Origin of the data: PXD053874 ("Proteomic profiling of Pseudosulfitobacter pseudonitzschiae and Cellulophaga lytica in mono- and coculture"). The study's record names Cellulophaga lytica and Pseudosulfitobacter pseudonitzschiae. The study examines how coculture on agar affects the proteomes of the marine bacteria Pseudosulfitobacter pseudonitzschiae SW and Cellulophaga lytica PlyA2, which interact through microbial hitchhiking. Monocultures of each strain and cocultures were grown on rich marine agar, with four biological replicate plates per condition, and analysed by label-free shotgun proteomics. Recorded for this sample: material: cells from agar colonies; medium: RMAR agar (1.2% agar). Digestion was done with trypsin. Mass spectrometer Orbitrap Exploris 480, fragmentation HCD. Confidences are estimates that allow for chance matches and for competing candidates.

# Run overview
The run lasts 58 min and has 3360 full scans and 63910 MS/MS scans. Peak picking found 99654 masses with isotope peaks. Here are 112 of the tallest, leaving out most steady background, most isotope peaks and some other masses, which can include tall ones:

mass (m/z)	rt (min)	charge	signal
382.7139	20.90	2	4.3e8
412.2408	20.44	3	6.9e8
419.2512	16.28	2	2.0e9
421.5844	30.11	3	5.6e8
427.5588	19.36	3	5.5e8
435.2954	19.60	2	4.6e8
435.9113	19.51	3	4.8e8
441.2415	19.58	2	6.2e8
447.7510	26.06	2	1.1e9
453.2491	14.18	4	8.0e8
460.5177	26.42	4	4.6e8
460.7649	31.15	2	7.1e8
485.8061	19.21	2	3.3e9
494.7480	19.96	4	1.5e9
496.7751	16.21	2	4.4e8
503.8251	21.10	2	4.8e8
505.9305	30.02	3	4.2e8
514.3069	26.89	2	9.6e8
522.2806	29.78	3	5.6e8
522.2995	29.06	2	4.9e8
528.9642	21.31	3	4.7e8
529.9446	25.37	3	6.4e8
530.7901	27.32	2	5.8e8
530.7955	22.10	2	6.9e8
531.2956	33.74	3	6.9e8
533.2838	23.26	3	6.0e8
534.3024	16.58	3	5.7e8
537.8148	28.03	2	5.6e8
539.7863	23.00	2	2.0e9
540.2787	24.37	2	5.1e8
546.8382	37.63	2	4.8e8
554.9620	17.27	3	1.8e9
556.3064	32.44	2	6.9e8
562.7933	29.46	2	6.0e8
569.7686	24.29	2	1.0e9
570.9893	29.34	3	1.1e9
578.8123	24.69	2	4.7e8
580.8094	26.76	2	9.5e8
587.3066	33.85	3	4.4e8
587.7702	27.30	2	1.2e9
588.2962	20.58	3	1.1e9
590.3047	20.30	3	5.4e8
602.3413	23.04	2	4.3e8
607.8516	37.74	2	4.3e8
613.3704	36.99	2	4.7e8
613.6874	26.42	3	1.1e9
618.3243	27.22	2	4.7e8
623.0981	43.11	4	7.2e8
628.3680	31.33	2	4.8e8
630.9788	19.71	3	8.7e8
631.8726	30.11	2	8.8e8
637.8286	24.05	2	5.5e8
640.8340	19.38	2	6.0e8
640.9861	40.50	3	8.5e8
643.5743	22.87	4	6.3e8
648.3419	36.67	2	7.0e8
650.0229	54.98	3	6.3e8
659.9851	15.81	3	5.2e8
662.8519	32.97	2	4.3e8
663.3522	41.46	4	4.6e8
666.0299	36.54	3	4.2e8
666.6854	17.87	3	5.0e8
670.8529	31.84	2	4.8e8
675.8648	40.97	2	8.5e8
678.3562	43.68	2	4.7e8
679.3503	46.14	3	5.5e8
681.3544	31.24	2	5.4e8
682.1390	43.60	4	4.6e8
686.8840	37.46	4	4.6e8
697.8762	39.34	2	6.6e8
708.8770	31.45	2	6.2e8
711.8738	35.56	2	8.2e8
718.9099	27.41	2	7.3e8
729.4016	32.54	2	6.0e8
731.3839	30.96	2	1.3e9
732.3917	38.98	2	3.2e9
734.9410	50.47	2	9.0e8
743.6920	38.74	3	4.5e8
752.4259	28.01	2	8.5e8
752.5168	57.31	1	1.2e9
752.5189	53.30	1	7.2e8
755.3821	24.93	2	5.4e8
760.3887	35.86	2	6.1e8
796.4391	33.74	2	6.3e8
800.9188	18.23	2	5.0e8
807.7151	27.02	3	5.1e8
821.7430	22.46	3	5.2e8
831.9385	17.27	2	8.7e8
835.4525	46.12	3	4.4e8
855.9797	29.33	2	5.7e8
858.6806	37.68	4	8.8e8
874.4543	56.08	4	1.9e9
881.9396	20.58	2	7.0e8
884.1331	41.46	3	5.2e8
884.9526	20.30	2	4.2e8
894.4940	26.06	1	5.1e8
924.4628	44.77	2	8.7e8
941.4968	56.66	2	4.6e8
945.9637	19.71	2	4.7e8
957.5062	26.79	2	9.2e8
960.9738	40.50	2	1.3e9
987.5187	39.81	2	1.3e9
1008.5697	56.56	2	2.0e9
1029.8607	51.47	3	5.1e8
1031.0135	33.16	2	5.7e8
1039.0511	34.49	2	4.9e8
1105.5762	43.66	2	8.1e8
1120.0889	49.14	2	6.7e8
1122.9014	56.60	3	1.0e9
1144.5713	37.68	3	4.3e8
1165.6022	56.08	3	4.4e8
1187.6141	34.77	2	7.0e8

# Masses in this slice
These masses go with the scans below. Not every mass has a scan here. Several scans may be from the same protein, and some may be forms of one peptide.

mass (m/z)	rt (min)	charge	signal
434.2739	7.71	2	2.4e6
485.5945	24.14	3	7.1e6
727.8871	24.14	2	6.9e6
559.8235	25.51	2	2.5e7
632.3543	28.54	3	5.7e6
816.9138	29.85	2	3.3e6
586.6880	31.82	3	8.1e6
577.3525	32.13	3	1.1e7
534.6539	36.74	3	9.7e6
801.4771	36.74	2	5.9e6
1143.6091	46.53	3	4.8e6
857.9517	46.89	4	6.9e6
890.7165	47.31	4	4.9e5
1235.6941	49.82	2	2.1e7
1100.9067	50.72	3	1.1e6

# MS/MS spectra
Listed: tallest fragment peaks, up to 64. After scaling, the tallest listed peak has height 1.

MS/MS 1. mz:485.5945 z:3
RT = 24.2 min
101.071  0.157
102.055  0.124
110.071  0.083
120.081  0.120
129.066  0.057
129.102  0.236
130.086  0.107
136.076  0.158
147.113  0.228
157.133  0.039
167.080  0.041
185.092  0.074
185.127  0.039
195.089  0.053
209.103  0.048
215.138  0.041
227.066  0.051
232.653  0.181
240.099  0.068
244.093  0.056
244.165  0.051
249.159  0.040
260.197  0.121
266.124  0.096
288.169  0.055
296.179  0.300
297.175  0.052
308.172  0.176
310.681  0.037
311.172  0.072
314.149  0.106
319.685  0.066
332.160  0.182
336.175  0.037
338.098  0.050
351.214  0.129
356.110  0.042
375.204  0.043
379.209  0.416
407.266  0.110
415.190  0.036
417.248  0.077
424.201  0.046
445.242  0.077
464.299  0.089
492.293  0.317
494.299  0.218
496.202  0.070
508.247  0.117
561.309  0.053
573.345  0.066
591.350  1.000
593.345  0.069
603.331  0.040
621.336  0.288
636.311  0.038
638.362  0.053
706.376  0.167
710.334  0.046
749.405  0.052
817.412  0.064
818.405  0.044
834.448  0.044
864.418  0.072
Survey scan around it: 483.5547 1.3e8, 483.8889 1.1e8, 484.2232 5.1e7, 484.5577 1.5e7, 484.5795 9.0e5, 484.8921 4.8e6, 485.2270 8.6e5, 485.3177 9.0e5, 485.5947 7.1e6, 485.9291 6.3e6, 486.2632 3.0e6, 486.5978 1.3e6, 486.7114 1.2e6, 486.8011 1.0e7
Labelled peaks: {"101.071": "imm(Q)", "102.055": "imm(E)", "110.071": "imm(H)", "120.081": "imm(F)", "129.102": "y1-H2O", "130.086": "y1-NH3", "147.113": "y1", "157.133": "internal-AI-CO", "167.080": "internal-PS-H2O", "185.092": "internal-PS", "185.127": "internal-AI", "195.089": "internal-GH", "209.103": "internal-HA", "244.093": "internal-QD", "260.197": "y2", "266.124": "internal-GHA", "296.179": "y5 2+", "308.172": "b3", "311.172": "b6 2+", "314.149": "internal-PSF-H2O", "332.160": "internal-PSF", "351.214": "a4", "375.204": "b7 2+", "379.209": "b4", "407.266": "y3", "424.201": "b8-NH3 2+", "445.242": "internal-PSFL", "464.299": "a5", "492.293": "b5", "494.299": "y4", "573.345": "y5-H2O", "591.350": "y5", "593.345": "a6", "603.331": "b6-H2O", "621.336": "b6", "706.376": "y6", "817.412": "y7-NH3", "864.418": "b8"}
Best hit: LGHAIEQDPSFLK (prob. 99%)
From: Phospholipid/glycerol acyltransferase (Celly_0202, F0RGL2)

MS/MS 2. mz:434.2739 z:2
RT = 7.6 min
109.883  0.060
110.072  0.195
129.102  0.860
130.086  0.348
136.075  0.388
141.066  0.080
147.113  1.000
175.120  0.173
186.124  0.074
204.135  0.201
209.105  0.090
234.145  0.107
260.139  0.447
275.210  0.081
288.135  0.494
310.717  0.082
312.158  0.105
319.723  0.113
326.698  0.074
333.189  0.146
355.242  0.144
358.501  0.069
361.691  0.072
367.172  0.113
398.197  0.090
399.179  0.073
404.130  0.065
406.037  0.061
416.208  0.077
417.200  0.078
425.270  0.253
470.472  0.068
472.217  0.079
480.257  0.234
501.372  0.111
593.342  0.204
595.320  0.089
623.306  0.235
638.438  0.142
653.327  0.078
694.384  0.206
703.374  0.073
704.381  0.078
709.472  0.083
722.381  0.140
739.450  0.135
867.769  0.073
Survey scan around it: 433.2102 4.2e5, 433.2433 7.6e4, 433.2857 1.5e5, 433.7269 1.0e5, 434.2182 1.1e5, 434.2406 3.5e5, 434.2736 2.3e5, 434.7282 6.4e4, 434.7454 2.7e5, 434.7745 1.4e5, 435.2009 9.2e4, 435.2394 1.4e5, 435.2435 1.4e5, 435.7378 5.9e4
Labelled peaks: {"110.072": "imm(H)", "129.102": "y1-H2O", "130.086": "y1-NH3", "141.066": "b2-H2O", "147.113": "y1", "275.210": "y2", "319.723": "y5 2+", "355.242": "y6 2+", "367.172": "b4", "425.270": "parent-H2O 2+", "480.257": "b5", "501.372": "y4", "593.342": "b6", "638.438": "y5", "709.472": "y6"}
Best hit: GTAHIIKK (prob. 95%)
From: Phospholipid/glycerol acyltransferase (Celly_0202, F0RGL2)

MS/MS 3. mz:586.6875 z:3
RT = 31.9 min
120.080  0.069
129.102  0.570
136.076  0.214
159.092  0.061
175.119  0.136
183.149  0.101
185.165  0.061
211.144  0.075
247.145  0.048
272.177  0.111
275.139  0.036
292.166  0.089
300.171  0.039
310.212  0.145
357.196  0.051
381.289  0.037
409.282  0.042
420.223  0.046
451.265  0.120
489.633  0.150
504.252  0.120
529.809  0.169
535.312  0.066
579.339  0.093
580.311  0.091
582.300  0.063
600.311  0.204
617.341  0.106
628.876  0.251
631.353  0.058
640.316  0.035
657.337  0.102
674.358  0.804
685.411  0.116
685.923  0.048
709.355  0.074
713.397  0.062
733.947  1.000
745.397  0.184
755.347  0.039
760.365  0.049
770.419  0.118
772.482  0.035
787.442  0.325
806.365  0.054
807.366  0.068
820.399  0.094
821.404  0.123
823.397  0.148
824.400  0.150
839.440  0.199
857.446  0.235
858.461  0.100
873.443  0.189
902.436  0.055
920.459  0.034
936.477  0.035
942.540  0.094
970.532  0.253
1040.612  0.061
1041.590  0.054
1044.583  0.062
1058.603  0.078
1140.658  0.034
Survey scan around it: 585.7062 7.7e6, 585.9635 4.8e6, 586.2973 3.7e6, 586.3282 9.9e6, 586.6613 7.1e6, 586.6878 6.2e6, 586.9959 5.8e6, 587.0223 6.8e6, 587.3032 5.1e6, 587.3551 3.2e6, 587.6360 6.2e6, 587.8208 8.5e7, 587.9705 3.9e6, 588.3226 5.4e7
Labelled peaks: {"120.080": "imm(F)", "136.076": "imm(Y)", "175.119": "y1", "275.139": "b2-NH3", "292.166": "b2", "310.212": "internal-PIV", "409.282": "internal-PIVV", "489.633": "y13 3+", "529.809": "y9 2+", "535.312": "y4", "579.339": "y10 2+", "628.876": "y11 2+", "685.411": "y12 2+", "733.947": "y13 2+", "745.397": "y6-H2O", "1040.612": "y9-H2O", "1041.590": "y9-NH3", "1058.603": "y9", "1140.658": "y10-NH3"}
Best hit: YKPIVVPVVIDGFRR (prob. 99%)
From: Phospholipid/glycerol acyltransferase (Celly_0202, F0RGL2)
Another precursor seems to contribute: KLNDWYLNEEYIR (3+), giving y3 451.265, y4 580.311, b5 657.337, y5 709.355, b6 820.399, y6 823.397, y7 936.477

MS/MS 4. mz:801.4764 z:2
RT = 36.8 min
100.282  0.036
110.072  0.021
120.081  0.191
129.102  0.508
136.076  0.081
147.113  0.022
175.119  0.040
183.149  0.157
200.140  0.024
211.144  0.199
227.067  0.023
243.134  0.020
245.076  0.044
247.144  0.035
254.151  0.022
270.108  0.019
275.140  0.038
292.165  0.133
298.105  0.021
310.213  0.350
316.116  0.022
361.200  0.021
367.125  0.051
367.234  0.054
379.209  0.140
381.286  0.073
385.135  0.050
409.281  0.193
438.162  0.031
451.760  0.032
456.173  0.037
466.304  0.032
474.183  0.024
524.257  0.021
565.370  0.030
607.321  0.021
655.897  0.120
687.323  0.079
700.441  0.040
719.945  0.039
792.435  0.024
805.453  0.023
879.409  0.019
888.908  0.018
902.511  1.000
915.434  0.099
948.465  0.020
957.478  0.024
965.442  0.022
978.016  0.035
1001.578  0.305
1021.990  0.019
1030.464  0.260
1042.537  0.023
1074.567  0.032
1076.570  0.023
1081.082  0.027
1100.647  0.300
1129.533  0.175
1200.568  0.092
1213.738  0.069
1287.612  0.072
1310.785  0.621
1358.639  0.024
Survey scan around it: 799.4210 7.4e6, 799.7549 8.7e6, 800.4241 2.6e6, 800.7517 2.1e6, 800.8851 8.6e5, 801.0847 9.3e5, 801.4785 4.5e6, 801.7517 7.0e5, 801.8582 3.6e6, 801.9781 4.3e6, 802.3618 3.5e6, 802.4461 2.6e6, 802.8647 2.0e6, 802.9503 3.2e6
Against scan 3, this peptide measures about 156.10 Da lighter. Shared peaks include scan 3's b2 and y1. Shifted by that mass, divided by the ion's charge: scan 3's y4 to 379.209 (y3 here), y9 to 902.511 (y8 here), y9 2+ to 451.760 (y8 2+ here), y13 2+ to 655.897 (y12 2+ here).
Labelled peaks: {"120.081": "imm(F)", "136.076": "imm(Y)", "175.119": "y1", "183.149": "internal-PI-CO", "211.144": "internal-PI", "275.140": "b2-NH3", "292.165": "b2", "310.213": "internal-PIV", "361.200": "y3-H2O", "379.209": "y3", "409.281": "internal-PIVV", "451.760": "y8 2+", "607.321": "y5", "655.897": "y12 2+", "700.441": "b6", "719.945": "y13 2+", "805.453": "y7", "902.511": "y8", "1001.578": "y9", "1100.647": "y10", "1213.738": "y11", "1310.785": "y12"}
Best hit: YKPIVVPVVIDGFR (prob. 99%)
From: Phospholipid/glycerol acyltransferase (Celly_0202, F0RGL2)

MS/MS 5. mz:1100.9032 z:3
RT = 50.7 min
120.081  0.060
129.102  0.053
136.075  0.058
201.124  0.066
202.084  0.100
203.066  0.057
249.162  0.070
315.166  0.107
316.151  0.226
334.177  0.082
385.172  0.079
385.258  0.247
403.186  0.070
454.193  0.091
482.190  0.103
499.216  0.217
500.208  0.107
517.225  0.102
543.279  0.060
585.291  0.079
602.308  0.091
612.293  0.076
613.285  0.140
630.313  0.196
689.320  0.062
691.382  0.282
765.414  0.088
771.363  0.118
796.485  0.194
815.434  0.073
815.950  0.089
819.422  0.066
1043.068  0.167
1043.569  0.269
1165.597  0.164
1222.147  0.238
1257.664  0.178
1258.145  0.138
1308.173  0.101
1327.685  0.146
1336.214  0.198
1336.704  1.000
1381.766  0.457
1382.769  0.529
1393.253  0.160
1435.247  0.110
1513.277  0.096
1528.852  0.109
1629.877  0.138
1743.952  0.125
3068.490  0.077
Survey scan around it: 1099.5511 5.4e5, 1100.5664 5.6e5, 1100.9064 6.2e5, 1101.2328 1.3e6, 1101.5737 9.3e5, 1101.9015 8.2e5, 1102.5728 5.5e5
Labelled peaks: {"120.081": "imm(F)", "201.124": "internal-IS", "202.084": "internal-SN", "203.066": "b2", "315.166": "internal-ISN", "316.151": "b3", "385.172": "b4-H2O", "385.258": "y3", "403.186": "b4", "499.216": "b5-H2O", "500.208": "b5-NH3", "517.225": "b5", "612.293": "b6-H2O", "613.285": "b6-NH3", "630.313": "b6", "691.382": "y12 2+", "771.363": "b8-NH3", "796.485": "y6", "815.434": "y14 2+", "1043.068": "y18 2+", "1043.569": "y18 2+ 13C", "1327.685": "y24-NH3 2+", "1336.214": "y24 2+", "1381.766": "y12", "1382.769": "y12 13C", "1528.852": "y13", "1629.877": "y14"}
Best hit: SDISNIGTALEDGWVITFPQGTTTPWKPLR (prob. 90%)
From: Phospholipid/glycerol acyltransferase (Celly_0202, F0RGL2)

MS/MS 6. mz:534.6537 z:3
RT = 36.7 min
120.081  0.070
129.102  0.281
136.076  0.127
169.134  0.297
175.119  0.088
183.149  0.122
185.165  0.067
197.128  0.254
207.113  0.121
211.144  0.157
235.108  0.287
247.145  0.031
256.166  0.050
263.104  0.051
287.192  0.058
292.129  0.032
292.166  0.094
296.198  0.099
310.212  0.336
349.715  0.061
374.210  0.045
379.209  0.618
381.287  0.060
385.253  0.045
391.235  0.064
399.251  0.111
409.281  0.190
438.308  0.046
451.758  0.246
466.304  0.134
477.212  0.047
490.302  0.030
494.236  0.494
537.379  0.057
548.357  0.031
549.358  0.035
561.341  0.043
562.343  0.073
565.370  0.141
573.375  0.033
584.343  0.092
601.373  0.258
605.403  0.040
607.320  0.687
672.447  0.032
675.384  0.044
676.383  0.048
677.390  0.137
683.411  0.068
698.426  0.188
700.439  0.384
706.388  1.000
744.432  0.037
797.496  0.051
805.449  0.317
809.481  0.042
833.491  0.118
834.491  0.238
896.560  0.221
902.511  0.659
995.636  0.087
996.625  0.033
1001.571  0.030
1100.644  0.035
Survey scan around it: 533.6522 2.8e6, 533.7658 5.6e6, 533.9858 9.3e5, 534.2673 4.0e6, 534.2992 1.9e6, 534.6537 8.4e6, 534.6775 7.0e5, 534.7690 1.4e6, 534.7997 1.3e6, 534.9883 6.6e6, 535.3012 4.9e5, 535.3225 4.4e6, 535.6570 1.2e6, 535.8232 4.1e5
Same neutral mass as scan 4, in a different charge state and at about the same time. Shared peaks include that scan's y1, y3, y5, y7, y8, y8 2+, y9 and y10.
Labelled peaks: {"120.081": "imm(F)", "136.076": "imm(Y)", "169.134": "internal-VP-CO", "175.119": "y1", "183.149": "internal-PI-CO", "197.128": "internal-VP", "211.144": "internal-PI", "292.166": "b2", "296.198": "internal-VVP", "310.212": "internal-PIV", "379.209": "y3", "399.251": "b7 2+", "409.281": "internal-PIVV", "438.308": "internal-KPIV", "451.758": "y8 2+", "477.212": "y4-NH3", "494.236": "y4", "573.375": "a5", "584.343": "b5-NH3", "601.373": "b5", "605.403": "internal-PIVVPV", "607.320": "y5", "672.447": "a6", "683.411": "b6-NH3", "700.439": "b6", "706.388": "y6", "797.496": "b7", "805.449": "y7", "896.560": "b8", "902.511": "y8", "995.636": "b9", "1001.571": "y9", "1100.644": "y10"}
Best hit: YKPIVVPVVIDGFR (prob. 98%)
From: Phospholipid/glycerol acyltransferase (Celly_0202, F0RGL2)

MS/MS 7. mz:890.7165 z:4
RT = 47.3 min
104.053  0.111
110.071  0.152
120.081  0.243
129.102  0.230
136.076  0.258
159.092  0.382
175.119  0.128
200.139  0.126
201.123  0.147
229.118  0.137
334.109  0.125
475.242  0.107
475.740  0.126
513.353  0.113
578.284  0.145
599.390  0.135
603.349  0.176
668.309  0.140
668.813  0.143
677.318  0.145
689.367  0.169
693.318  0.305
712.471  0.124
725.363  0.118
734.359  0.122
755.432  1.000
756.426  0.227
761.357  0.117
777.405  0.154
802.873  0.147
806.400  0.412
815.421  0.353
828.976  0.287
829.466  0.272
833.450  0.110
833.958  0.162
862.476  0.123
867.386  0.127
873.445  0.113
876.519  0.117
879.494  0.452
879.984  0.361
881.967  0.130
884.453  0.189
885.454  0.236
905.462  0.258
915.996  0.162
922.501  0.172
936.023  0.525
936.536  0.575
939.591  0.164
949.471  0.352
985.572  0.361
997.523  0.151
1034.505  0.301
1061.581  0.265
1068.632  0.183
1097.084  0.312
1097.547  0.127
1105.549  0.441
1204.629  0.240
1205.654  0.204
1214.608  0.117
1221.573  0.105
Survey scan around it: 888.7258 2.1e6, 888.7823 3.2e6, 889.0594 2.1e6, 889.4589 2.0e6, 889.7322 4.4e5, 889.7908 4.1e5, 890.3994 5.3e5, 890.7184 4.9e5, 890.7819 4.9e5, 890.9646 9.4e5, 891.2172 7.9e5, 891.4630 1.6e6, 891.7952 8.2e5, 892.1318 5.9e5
Labelled peaks: {"104.053": "imm(M)", "120.081": "imm(F)", "129.102": "y1-H2O", "159.092": "imm(W)", "200.139": "y3-NH3 2+", "334.109": "b3", "513.353": "y4", "755.432": "y13 2+", "761.357": "b7", "828.976": "y14 2+", "879.494": "y15 2+", "936.023": "y16 2+", "985.572": "y17 2+"}
Best hit: MSDISNIGTALEDGWVITFPQGTTTPWKPLRK (prob. 90%)
From: Phospholipid/glycerol acyltransferase (Celly_0202, F0RGL2)

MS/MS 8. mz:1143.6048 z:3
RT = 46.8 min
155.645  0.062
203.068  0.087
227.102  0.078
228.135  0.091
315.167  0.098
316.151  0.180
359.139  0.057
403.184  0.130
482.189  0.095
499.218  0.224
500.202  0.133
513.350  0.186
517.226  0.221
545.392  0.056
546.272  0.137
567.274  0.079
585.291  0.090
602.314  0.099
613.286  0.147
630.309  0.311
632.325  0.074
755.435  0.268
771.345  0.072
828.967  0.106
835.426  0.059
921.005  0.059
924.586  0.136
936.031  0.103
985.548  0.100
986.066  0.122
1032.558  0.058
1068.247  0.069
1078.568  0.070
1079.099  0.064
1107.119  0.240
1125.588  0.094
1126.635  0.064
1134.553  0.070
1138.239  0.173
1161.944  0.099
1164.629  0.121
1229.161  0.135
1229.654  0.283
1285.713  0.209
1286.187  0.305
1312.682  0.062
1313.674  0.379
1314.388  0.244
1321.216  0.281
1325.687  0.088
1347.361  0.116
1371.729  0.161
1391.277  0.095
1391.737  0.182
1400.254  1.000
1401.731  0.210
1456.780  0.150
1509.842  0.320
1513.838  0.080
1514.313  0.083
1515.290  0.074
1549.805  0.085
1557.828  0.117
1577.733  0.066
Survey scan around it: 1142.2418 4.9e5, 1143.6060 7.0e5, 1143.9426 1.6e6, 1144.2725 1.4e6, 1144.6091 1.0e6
Compared with scan 5, this peptide measures about 128.10 Da heavier. The peaks in common include scan 5's b2, b3, b4, b5 and b6. Moved by the same mass, divided by the ion's charge: that scan's y3 to 513.350 (y4 here), y6 to 924.586 (y7 here), y12 to 1509.842 (y13 here), y12 2+ to 755.435 (y13 2+ here), y18 2+ to 1107.119 (y19 2+ here).
Labelled peaks: {"203.068": "b2", "228.135": "internal-NI", "315.167": "internal-ISN", "316.151": "b3", "359.139": "internal-DGW", "403.184": "b4", "499.218": "b5-H2O", "500.202": "b5-NH3", "513.350": "y4", "517.226": "b5", "602.314": "a6", "613.286": "b6-NH3", "630.309": "b6", "755.435": "y13 2+", "771.345": "b8-NH3", "828.967": "y14 2+", "924.586": "y7", "936.031": "y16 2+", "985.548": "y17 2+", "1107.119": "y19 2+", "1164.629": "y20 2+", "1229.161": "y21 2+", "1229.654": "y21 2+ 13C", "1285.713": "y22 2+", "1312.682": "y23-NH3 2+", "1321.216": "y23 2+", "1371.729": "y24 2+", "1391.737": "y25-NH3 2+", "1400.254": "y25 2+", "1456.780": "y26 2+", "1509.842": "y13", "1513.838": "y27 2+"}
Best hit: SDISNIGTALEDGWVITFPQGTTTPWKPLRK (prob. 99%)
From: Phospholipid/glycerol acyltransferase (Celly_0202, F0RGL2)

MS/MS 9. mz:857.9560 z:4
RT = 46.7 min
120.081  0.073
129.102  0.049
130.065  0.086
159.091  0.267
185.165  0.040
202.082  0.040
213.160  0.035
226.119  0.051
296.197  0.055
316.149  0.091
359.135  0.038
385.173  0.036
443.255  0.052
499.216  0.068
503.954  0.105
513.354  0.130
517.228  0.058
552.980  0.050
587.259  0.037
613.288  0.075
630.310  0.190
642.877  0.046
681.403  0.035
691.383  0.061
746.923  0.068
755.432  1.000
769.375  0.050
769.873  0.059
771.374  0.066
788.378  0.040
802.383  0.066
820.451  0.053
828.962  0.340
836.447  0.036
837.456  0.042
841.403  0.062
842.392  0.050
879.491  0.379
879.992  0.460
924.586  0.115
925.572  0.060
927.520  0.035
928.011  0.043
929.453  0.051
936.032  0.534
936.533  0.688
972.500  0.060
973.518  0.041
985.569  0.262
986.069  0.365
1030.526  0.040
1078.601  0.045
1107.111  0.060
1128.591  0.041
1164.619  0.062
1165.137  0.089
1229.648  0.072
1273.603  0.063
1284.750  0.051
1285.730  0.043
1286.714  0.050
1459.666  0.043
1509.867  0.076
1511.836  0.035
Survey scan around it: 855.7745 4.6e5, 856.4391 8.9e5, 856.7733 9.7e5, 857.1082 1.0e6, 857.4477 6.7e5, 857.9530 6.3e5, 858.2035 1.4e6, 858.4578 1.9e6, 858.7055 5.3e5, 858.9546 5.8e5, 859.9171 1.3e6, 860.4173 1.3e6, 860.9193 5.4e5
The same neutral mass as scan 8, in a different charge state and at about the same time. Recurring here: that scan's y7, y13, y13 2+, y14 2+, y16 2+, y17 2+, y19 2+ and y20 2+.
Labelled peaks: {"120.081": "imm(F)", "129.102": "y1-H2O", "159.091": "imm(W)", "185.165": "internal-VI-CO", "202.082": "internal-SN", "213.160": "internal-VI", "226.119": "internal-PQ", "316.149": "b3", "359.135": "internal-DGW", "385.173": "b4-H2O", "499.216": "b5-H2O", "503.954": "y13 3+", "513.354": "y4", "517.228": "b5", "552.980": "y14 3+", "613.288": "b6-NH3", "630.310": "b6", "642.877": "y11 2+", "746.923": "y13-NH3 2+", "755.432": "y13 2+", "788.378": "b8", "820.451": "y14-NH3 2+", "828.962": "y14 2+", "841.403": "b9-H2O", "842.392": "b9-NH3", "879.491": "y15 2+", "879.992": "y15 2+ 13C", "924.586": "y7", "927.520": "y16-NH3 2+", "936.032": "y16 2+", "936.533": "y16 2+ 13C", "972.500": "b10", "985.569": "y17 2+", "986.069": "y17 2+ 13C", "1078.601": "y18 2+", "1107.111": "y19 2+", "1164.619": "y20 2+", "1273.603": "b13", "1284.750": "y11", "1459.666": "b14", "1509.867": "y13"}
Best hit: SDISNIGTALEDGWVITFPQGTTTPWKPLRK (prob. 99%)
From: Phospholipid/glycerol acyltransferase (Celly_0202, F0RGL2)

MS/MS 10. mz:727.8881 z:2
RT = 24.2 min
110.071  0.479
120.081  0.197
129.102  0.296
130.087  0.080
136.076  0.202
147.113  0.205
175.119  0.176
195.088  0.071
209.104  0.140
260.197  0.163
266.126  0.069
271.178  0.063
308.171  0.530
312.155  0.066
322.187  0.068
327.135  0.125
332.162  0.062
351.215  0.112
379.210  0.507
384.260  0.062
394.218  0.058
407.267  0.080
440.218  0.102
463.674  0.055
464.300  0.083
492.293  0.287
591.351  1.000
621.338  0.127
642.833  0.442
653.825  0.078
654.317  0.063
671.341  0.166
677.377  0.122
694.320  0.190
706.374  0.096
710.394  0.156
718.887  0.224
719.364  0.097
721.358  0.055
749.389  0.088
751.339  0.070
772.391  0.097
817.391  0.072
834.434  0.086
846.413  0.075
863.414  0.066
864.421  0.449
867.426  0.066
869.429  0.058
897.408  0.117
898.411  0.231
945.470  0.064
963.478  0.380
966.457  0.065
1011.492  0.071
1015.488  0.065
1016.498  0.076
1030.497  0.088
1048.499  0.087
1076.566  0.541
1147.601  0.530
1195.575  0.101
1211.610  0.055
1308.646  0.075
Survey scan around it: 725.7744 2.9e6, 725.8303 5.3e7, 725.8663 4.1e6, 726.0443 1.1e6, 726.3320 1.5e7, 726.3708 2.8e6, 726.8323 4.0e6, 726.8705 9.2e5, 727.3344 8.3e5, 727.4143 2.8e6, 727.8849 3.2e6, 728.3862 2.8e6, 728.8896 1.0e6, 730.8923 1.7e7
Same neutral mass as scan 1, in a different charge state and at about the same time. Recurring here: scan 1's b5, b6, b8, y1, y2, y3, y5 and y6.
Labelled peaks: {"110.071": "imm(H)", "120.081": "imm(F)", "129.102": "y1-H2O", "130.087": "y1-NH3", "147.113": "y1", "195.088": "internal-GH", "209.104": "internal-HA", "260.197": "y2", "266.126": "internal-GHA", "308.171": "b3", "322.187": "internal-HAI", "332.162": "internal-PSF", "351.215": "a4", "379.210": "b4", "407.267": "y3", "464.300": "a5", "492.293": "b5", "591.351": "y5", "621.338": "b6", "642.833": "y11 2+", "671.341": "y12 2+", "706.374": "y6", "718.887": "parent-H2O 2+", "749.389": "b7", "834.434": "y7", "846.413": "b8-H2O", "864.421": "b8", "945.470": "y8-H2O", "963.478": "y8", "1030.497": "b10-H2O", "1048.499": "b10", "1076.566": "y9", "1147.601": "y10", "1195.575": "b11", "1308.646": "b12"}
Best hit: LGHAIEQDPSFLK (prob. 99%)
From: Phospholipid/glycerol acyltransferase (Celly_0202, F0RGL2)

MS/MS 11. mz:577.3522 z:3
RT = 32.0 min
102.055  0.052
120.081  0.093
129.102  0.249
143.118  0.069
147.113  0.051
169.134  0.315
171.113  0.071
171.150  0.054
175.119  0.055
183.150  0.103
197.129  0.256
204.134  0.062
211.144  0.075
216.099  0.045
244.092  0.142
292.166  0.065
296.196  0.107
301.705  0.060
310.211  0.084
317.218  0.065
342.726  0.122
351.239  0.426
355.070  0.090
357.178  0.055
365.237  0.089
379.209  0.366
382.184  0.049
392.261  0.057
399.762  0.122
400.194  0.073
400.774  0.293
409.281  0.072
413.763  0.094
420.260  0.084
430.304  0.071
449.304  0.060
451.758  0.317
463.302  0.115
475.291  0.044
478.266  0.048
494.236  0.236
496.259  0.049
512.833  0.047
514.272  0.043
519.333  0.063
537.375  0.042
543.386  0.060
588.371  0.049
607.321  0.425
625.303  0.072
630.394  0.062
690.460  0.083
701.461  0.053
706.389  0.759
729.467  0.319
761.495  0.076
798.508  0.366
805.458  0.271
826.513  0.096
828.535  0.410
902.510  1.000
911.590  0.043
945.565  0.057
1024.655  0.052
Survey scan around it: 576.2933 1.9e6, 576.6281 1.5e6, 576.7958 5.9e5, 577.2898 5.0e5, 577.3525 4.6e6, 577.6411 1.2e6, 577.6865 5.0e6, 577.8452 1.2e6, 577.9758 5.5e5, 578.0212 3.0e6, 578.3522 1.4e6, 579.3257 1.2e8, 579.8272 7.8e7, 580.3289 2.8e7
Relative to scan 6, this peptide measures about 128.10 Da heavier. Recurring here: that scan's y1, y3, y4, y5, y6, y7, y8 and y8 2+. Moved by the same mass, divided by the ion's charge: that scan's b2 to 420.260 (b3 here), b5 to 729.467 (b6 here), b6 to 828.535 (b7 here), b7 2+ to 463.302 (b8 2+ here), b8 to 1024.655 (b9 here).
Labelled peaks: {"120.081": "imm(F)", "169.134": "internal-VP-CO", "175.119": "y1", "183.150": "internal-PI-CO", "197.129": "internal-VP", "211.144": "internal-PI", "292.166": "b2", "296.196": "internal-VVP", "310.211": "internal-PIV", "365.237": "b6 2+", "379.209": "y3", "409.281": "internal-PIVV", "420.260": "b3", "451.758": "y8 2+", "463.302": "b8 2+", "494.236": "y4", "512.833": "b9 2+", "607.321": "y5", "630.394": "b5", "706.389": "y6", "729.467": "b6", "805.458": "y7", "828.535": "b7", "902.510": "y8", "1024.655": "b9"}
Best hit: KYKPIVVPVVIDGFR (prob. 99%)
From: Phospholipid/glycerol acyltransferase (Celly_0202, F0RGL2)
Another precursor seems to contribute: ERNPQTDEAFLLLGK (3+), giving y1 147.113, y2 204.134, y3 317.218, b3 400.194, y4 430.304, y5 543.386, b5 625.303, y6 690.460, y7 761.495

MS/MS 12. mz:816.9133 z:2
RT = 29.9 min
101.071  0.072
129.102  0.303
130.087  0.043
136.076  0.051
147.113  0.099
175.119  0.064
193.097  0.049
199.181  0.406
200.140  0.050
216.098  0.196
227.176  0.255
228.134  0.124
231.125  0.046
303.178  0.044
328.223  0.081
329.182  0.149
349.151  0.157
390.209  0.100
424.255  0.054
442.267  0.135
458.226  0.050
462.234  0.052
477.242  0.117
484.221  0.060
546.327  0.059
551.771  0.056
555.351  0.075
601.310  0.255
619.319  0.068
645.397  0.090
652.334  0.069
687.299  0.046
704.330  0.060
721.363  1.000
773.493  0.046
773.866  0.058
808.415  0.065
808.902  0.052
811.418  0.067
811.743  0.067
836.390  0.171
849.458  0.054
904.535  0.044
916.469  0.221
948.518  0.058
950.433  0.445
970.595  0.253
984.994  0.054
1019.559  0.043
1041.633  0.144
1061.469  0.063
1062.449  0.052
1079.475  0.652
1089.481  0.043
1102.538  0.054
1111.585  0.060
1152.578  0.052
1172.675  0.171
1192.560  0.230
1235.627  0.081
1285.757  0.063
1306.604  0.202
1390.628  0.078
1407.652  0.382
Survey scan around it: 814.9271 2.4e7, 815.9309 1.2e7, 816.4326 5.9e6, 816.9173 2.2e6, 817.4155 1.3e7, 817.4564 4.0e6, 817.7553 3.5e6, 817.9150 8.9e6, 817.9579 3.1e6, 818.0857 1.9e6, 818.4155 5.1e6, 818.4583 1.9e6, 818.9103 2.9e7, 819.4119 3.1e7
Labelled peaks: {"129.102": "y1-H2O", "130.087": "y1-NH3", "136.076": "imm(Y)", "147.113": "y1", "200.140": "a2", "228.134": "b2", "849.458": "y8", "948.518": "y9", "1111.585": "y10"}
Best hit: LNMYYVAAAETMKK (prob. 80%)
From: Phospholipid/glycerol acyltransferase (Celly_0202, F0RGL2), if the peptide is right

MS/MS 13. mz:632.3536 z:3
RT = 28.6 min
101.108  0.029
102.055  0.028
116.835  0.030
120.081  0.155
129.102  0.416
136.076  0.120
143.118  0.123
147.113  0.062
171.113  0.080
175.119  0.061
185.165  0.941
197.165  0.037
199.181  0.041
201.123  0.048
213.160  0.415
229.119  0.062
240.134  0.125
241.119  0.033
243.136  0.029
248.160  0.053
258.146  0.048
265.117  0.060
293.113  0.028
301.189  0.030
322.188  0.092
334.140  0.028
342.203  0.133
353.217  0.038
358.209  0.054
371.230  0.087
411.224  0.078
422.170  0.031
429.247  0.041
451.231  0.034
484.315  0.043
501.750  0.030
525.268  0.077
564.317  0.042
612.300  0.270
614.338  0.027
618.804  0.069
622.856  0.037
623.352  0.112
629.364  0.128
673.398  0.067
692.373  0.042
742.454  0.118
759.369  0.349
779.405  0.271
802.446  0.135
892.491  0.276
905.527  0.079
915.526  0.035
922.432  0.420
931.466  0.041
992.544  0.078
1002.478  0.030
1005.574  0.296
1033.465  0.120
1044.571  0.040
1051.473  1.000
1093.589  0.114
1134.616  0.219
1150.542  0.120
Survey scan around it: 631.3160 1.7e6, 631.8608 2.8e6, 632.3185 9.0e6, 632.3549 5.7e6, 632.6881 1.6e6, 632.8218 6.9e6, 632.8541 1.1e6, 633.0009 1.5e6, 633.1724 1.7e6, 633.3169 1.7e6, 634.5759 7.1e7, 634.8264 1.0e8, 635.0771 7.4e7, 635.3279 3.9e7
Labelled peaks: {"101.108": "imm(K)", "102.055": "imm(E)", "120.081": "imm(F)", "136.076": "imm(Y)", "175.119": "y1", "673.398": "y6", "802.446": "y7", "915.526": "y8", "1044.571": "y9"}
Best hit: YKGFNKLEIEGSQILR (prob. 90%)
From: Phospholipid/glycerol acyltransferase (Celly_0202, F0RGL2)
Another precursor seems to contribute: KEILSQLEFR (2+), giving b2 258.146, y2 322.188, b3 371.230, y3 451.231, b4 484.315, y4 564.317, y5 692.373, y6 779.405, y7 892.491, y8 1005.574, y9 1134.616

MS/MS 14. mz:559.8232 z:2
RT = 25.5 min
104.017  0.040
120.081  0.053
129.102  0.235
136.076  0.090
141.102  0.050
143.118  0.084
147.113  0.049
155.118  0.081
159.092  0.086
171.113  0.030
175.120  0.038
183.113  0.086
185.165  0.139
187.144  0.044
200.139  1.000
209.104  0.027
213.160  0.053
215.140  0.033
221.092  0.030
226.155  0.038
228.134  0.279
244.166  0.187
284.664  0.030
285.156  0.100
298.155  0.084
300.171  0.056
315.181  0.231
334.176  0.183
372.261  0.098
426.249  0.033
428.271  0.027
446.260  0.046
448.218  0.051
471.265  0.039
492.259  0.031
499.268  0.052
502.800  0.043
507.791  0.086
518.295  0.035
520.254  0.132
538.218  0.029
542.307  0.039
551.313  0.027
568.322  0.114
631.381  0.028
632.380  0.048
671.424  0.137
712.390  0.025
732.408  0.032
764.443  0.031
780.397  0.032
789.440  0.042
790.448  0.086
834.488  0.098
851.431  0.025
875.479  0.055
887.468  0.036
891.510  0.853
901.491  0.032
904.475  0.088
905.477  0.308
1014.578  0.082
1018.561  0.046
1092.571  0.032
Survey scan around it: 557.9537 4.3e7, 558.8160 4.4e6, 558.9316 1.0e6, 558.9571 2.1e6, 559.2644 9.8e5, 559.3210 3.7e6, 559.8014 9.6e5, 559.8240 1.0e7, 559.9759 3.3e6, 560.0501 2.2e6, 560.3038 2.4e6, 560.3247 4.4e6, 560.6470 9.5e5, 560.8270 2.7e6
Labelled peaks: {"129.102": "y1-H2O", "136.076": "imm(Y)", "143.118": "internal-IG-CO", "147.113": "y1", "159.092": "imm(W)", "171.113": "internal-IG", "200.139": "a2", "221.092": "internal-GY", "226.155": "y2-H2O", "228.134": "b2", "244.166": "y2", "285.156": "b3", "300.171": "internal-IW", "315.181": "internal-WK", "334.176": "internal-IGY", "372.261": "y3", "446.260": "y7 2+", "448.218": "b4", "502.800": "y8 2+", "520.254": "internal-GYIW", "551.313": "parent-NH3 2+", "671.424": "y5", "834.488": "y6", "875.479": "b7", "891.510": "y7"}
Best hit: NIGYIWKPK (prob. 99%)
From: Phospholipid/glycerol acyltransferase (Celly_0202, F0RGL2)

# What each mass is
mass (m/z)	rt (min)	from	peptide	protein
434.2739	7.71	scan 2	GTAHIIKK	Phospholipid/glycerol acyltransferase (F0RGL2)
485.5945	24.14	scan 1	LGHAIEQDPSFLK	Phospholipid/glycerol acyltransferase (F0RGL2)
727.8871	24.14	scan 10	LGHAIEQDPSFLK	Phospholipid/glycerol acyltransferase (F0RGL2)
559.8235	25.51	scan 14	NIGYIWKPK	Phospholipid/glycerol acyltransferase (F0RGL2)
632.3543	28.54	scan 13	YKGFNKLEIEGSQILR	Phospholipid/glycerol acyltransferase (F0RGL2)
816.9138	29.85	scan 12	LNMYYVAAAETMKK (uncertain)	Phospholipid/glycerol acyltransferase (F0RGL2), if the peptide is right
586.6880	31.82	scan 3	YKPIVVPVVIDGFRR	Phospholipid/glycerol acyltransferase (F0RGL2)
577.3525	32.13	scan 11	KYKPIVVPVVIDGFR	Phospholipid/glycerol acyltransferase (F0RGL2)
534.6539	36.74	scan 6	YKPIVVPVVIDGFR	Phospholipid/glycerol acyltransferase (F0RGL2)
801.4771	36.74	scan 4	YKPIVVPVVIDGFR	Phospholipid/glycerol acyltransferase (F0RGL2)
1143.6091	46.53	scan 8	SDISNIGTALEDGWVITFPQGTTTPWKPLRK	Phospholipid/glycerol acyltransferase (F0RGL2)
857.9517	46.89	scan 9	SDISNIGTALEDGWVITFPQGTTTPWKPLRK	Phospholipid/glycerol acyltransferase (F0RGL2)
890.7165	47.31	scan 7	MSDISNIGTALEDGWVITFPQGTTTPWKPLRK	Phospholipid/glycerol acyltransferase (F0RGL2)
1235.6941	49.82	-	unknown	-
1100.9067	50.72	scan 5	SDISNIGTALEDGWVITFPQGTTTPWKPLR	Phospholipid/glycerol acyltransferase (F0RGL2)

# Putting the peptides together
- Scans 1, 2, 3, 4, 5, 6, 7, 8, 9, 10, 11, 13 and 14: 10 peptides of Phospholipid/glycerol acyltransferase (Celly_0202, F0RGL2). These scans cover residues 31-46, 86-94, 140-194 and 234-246 of its 268 residues. Scan 12 may belong here too.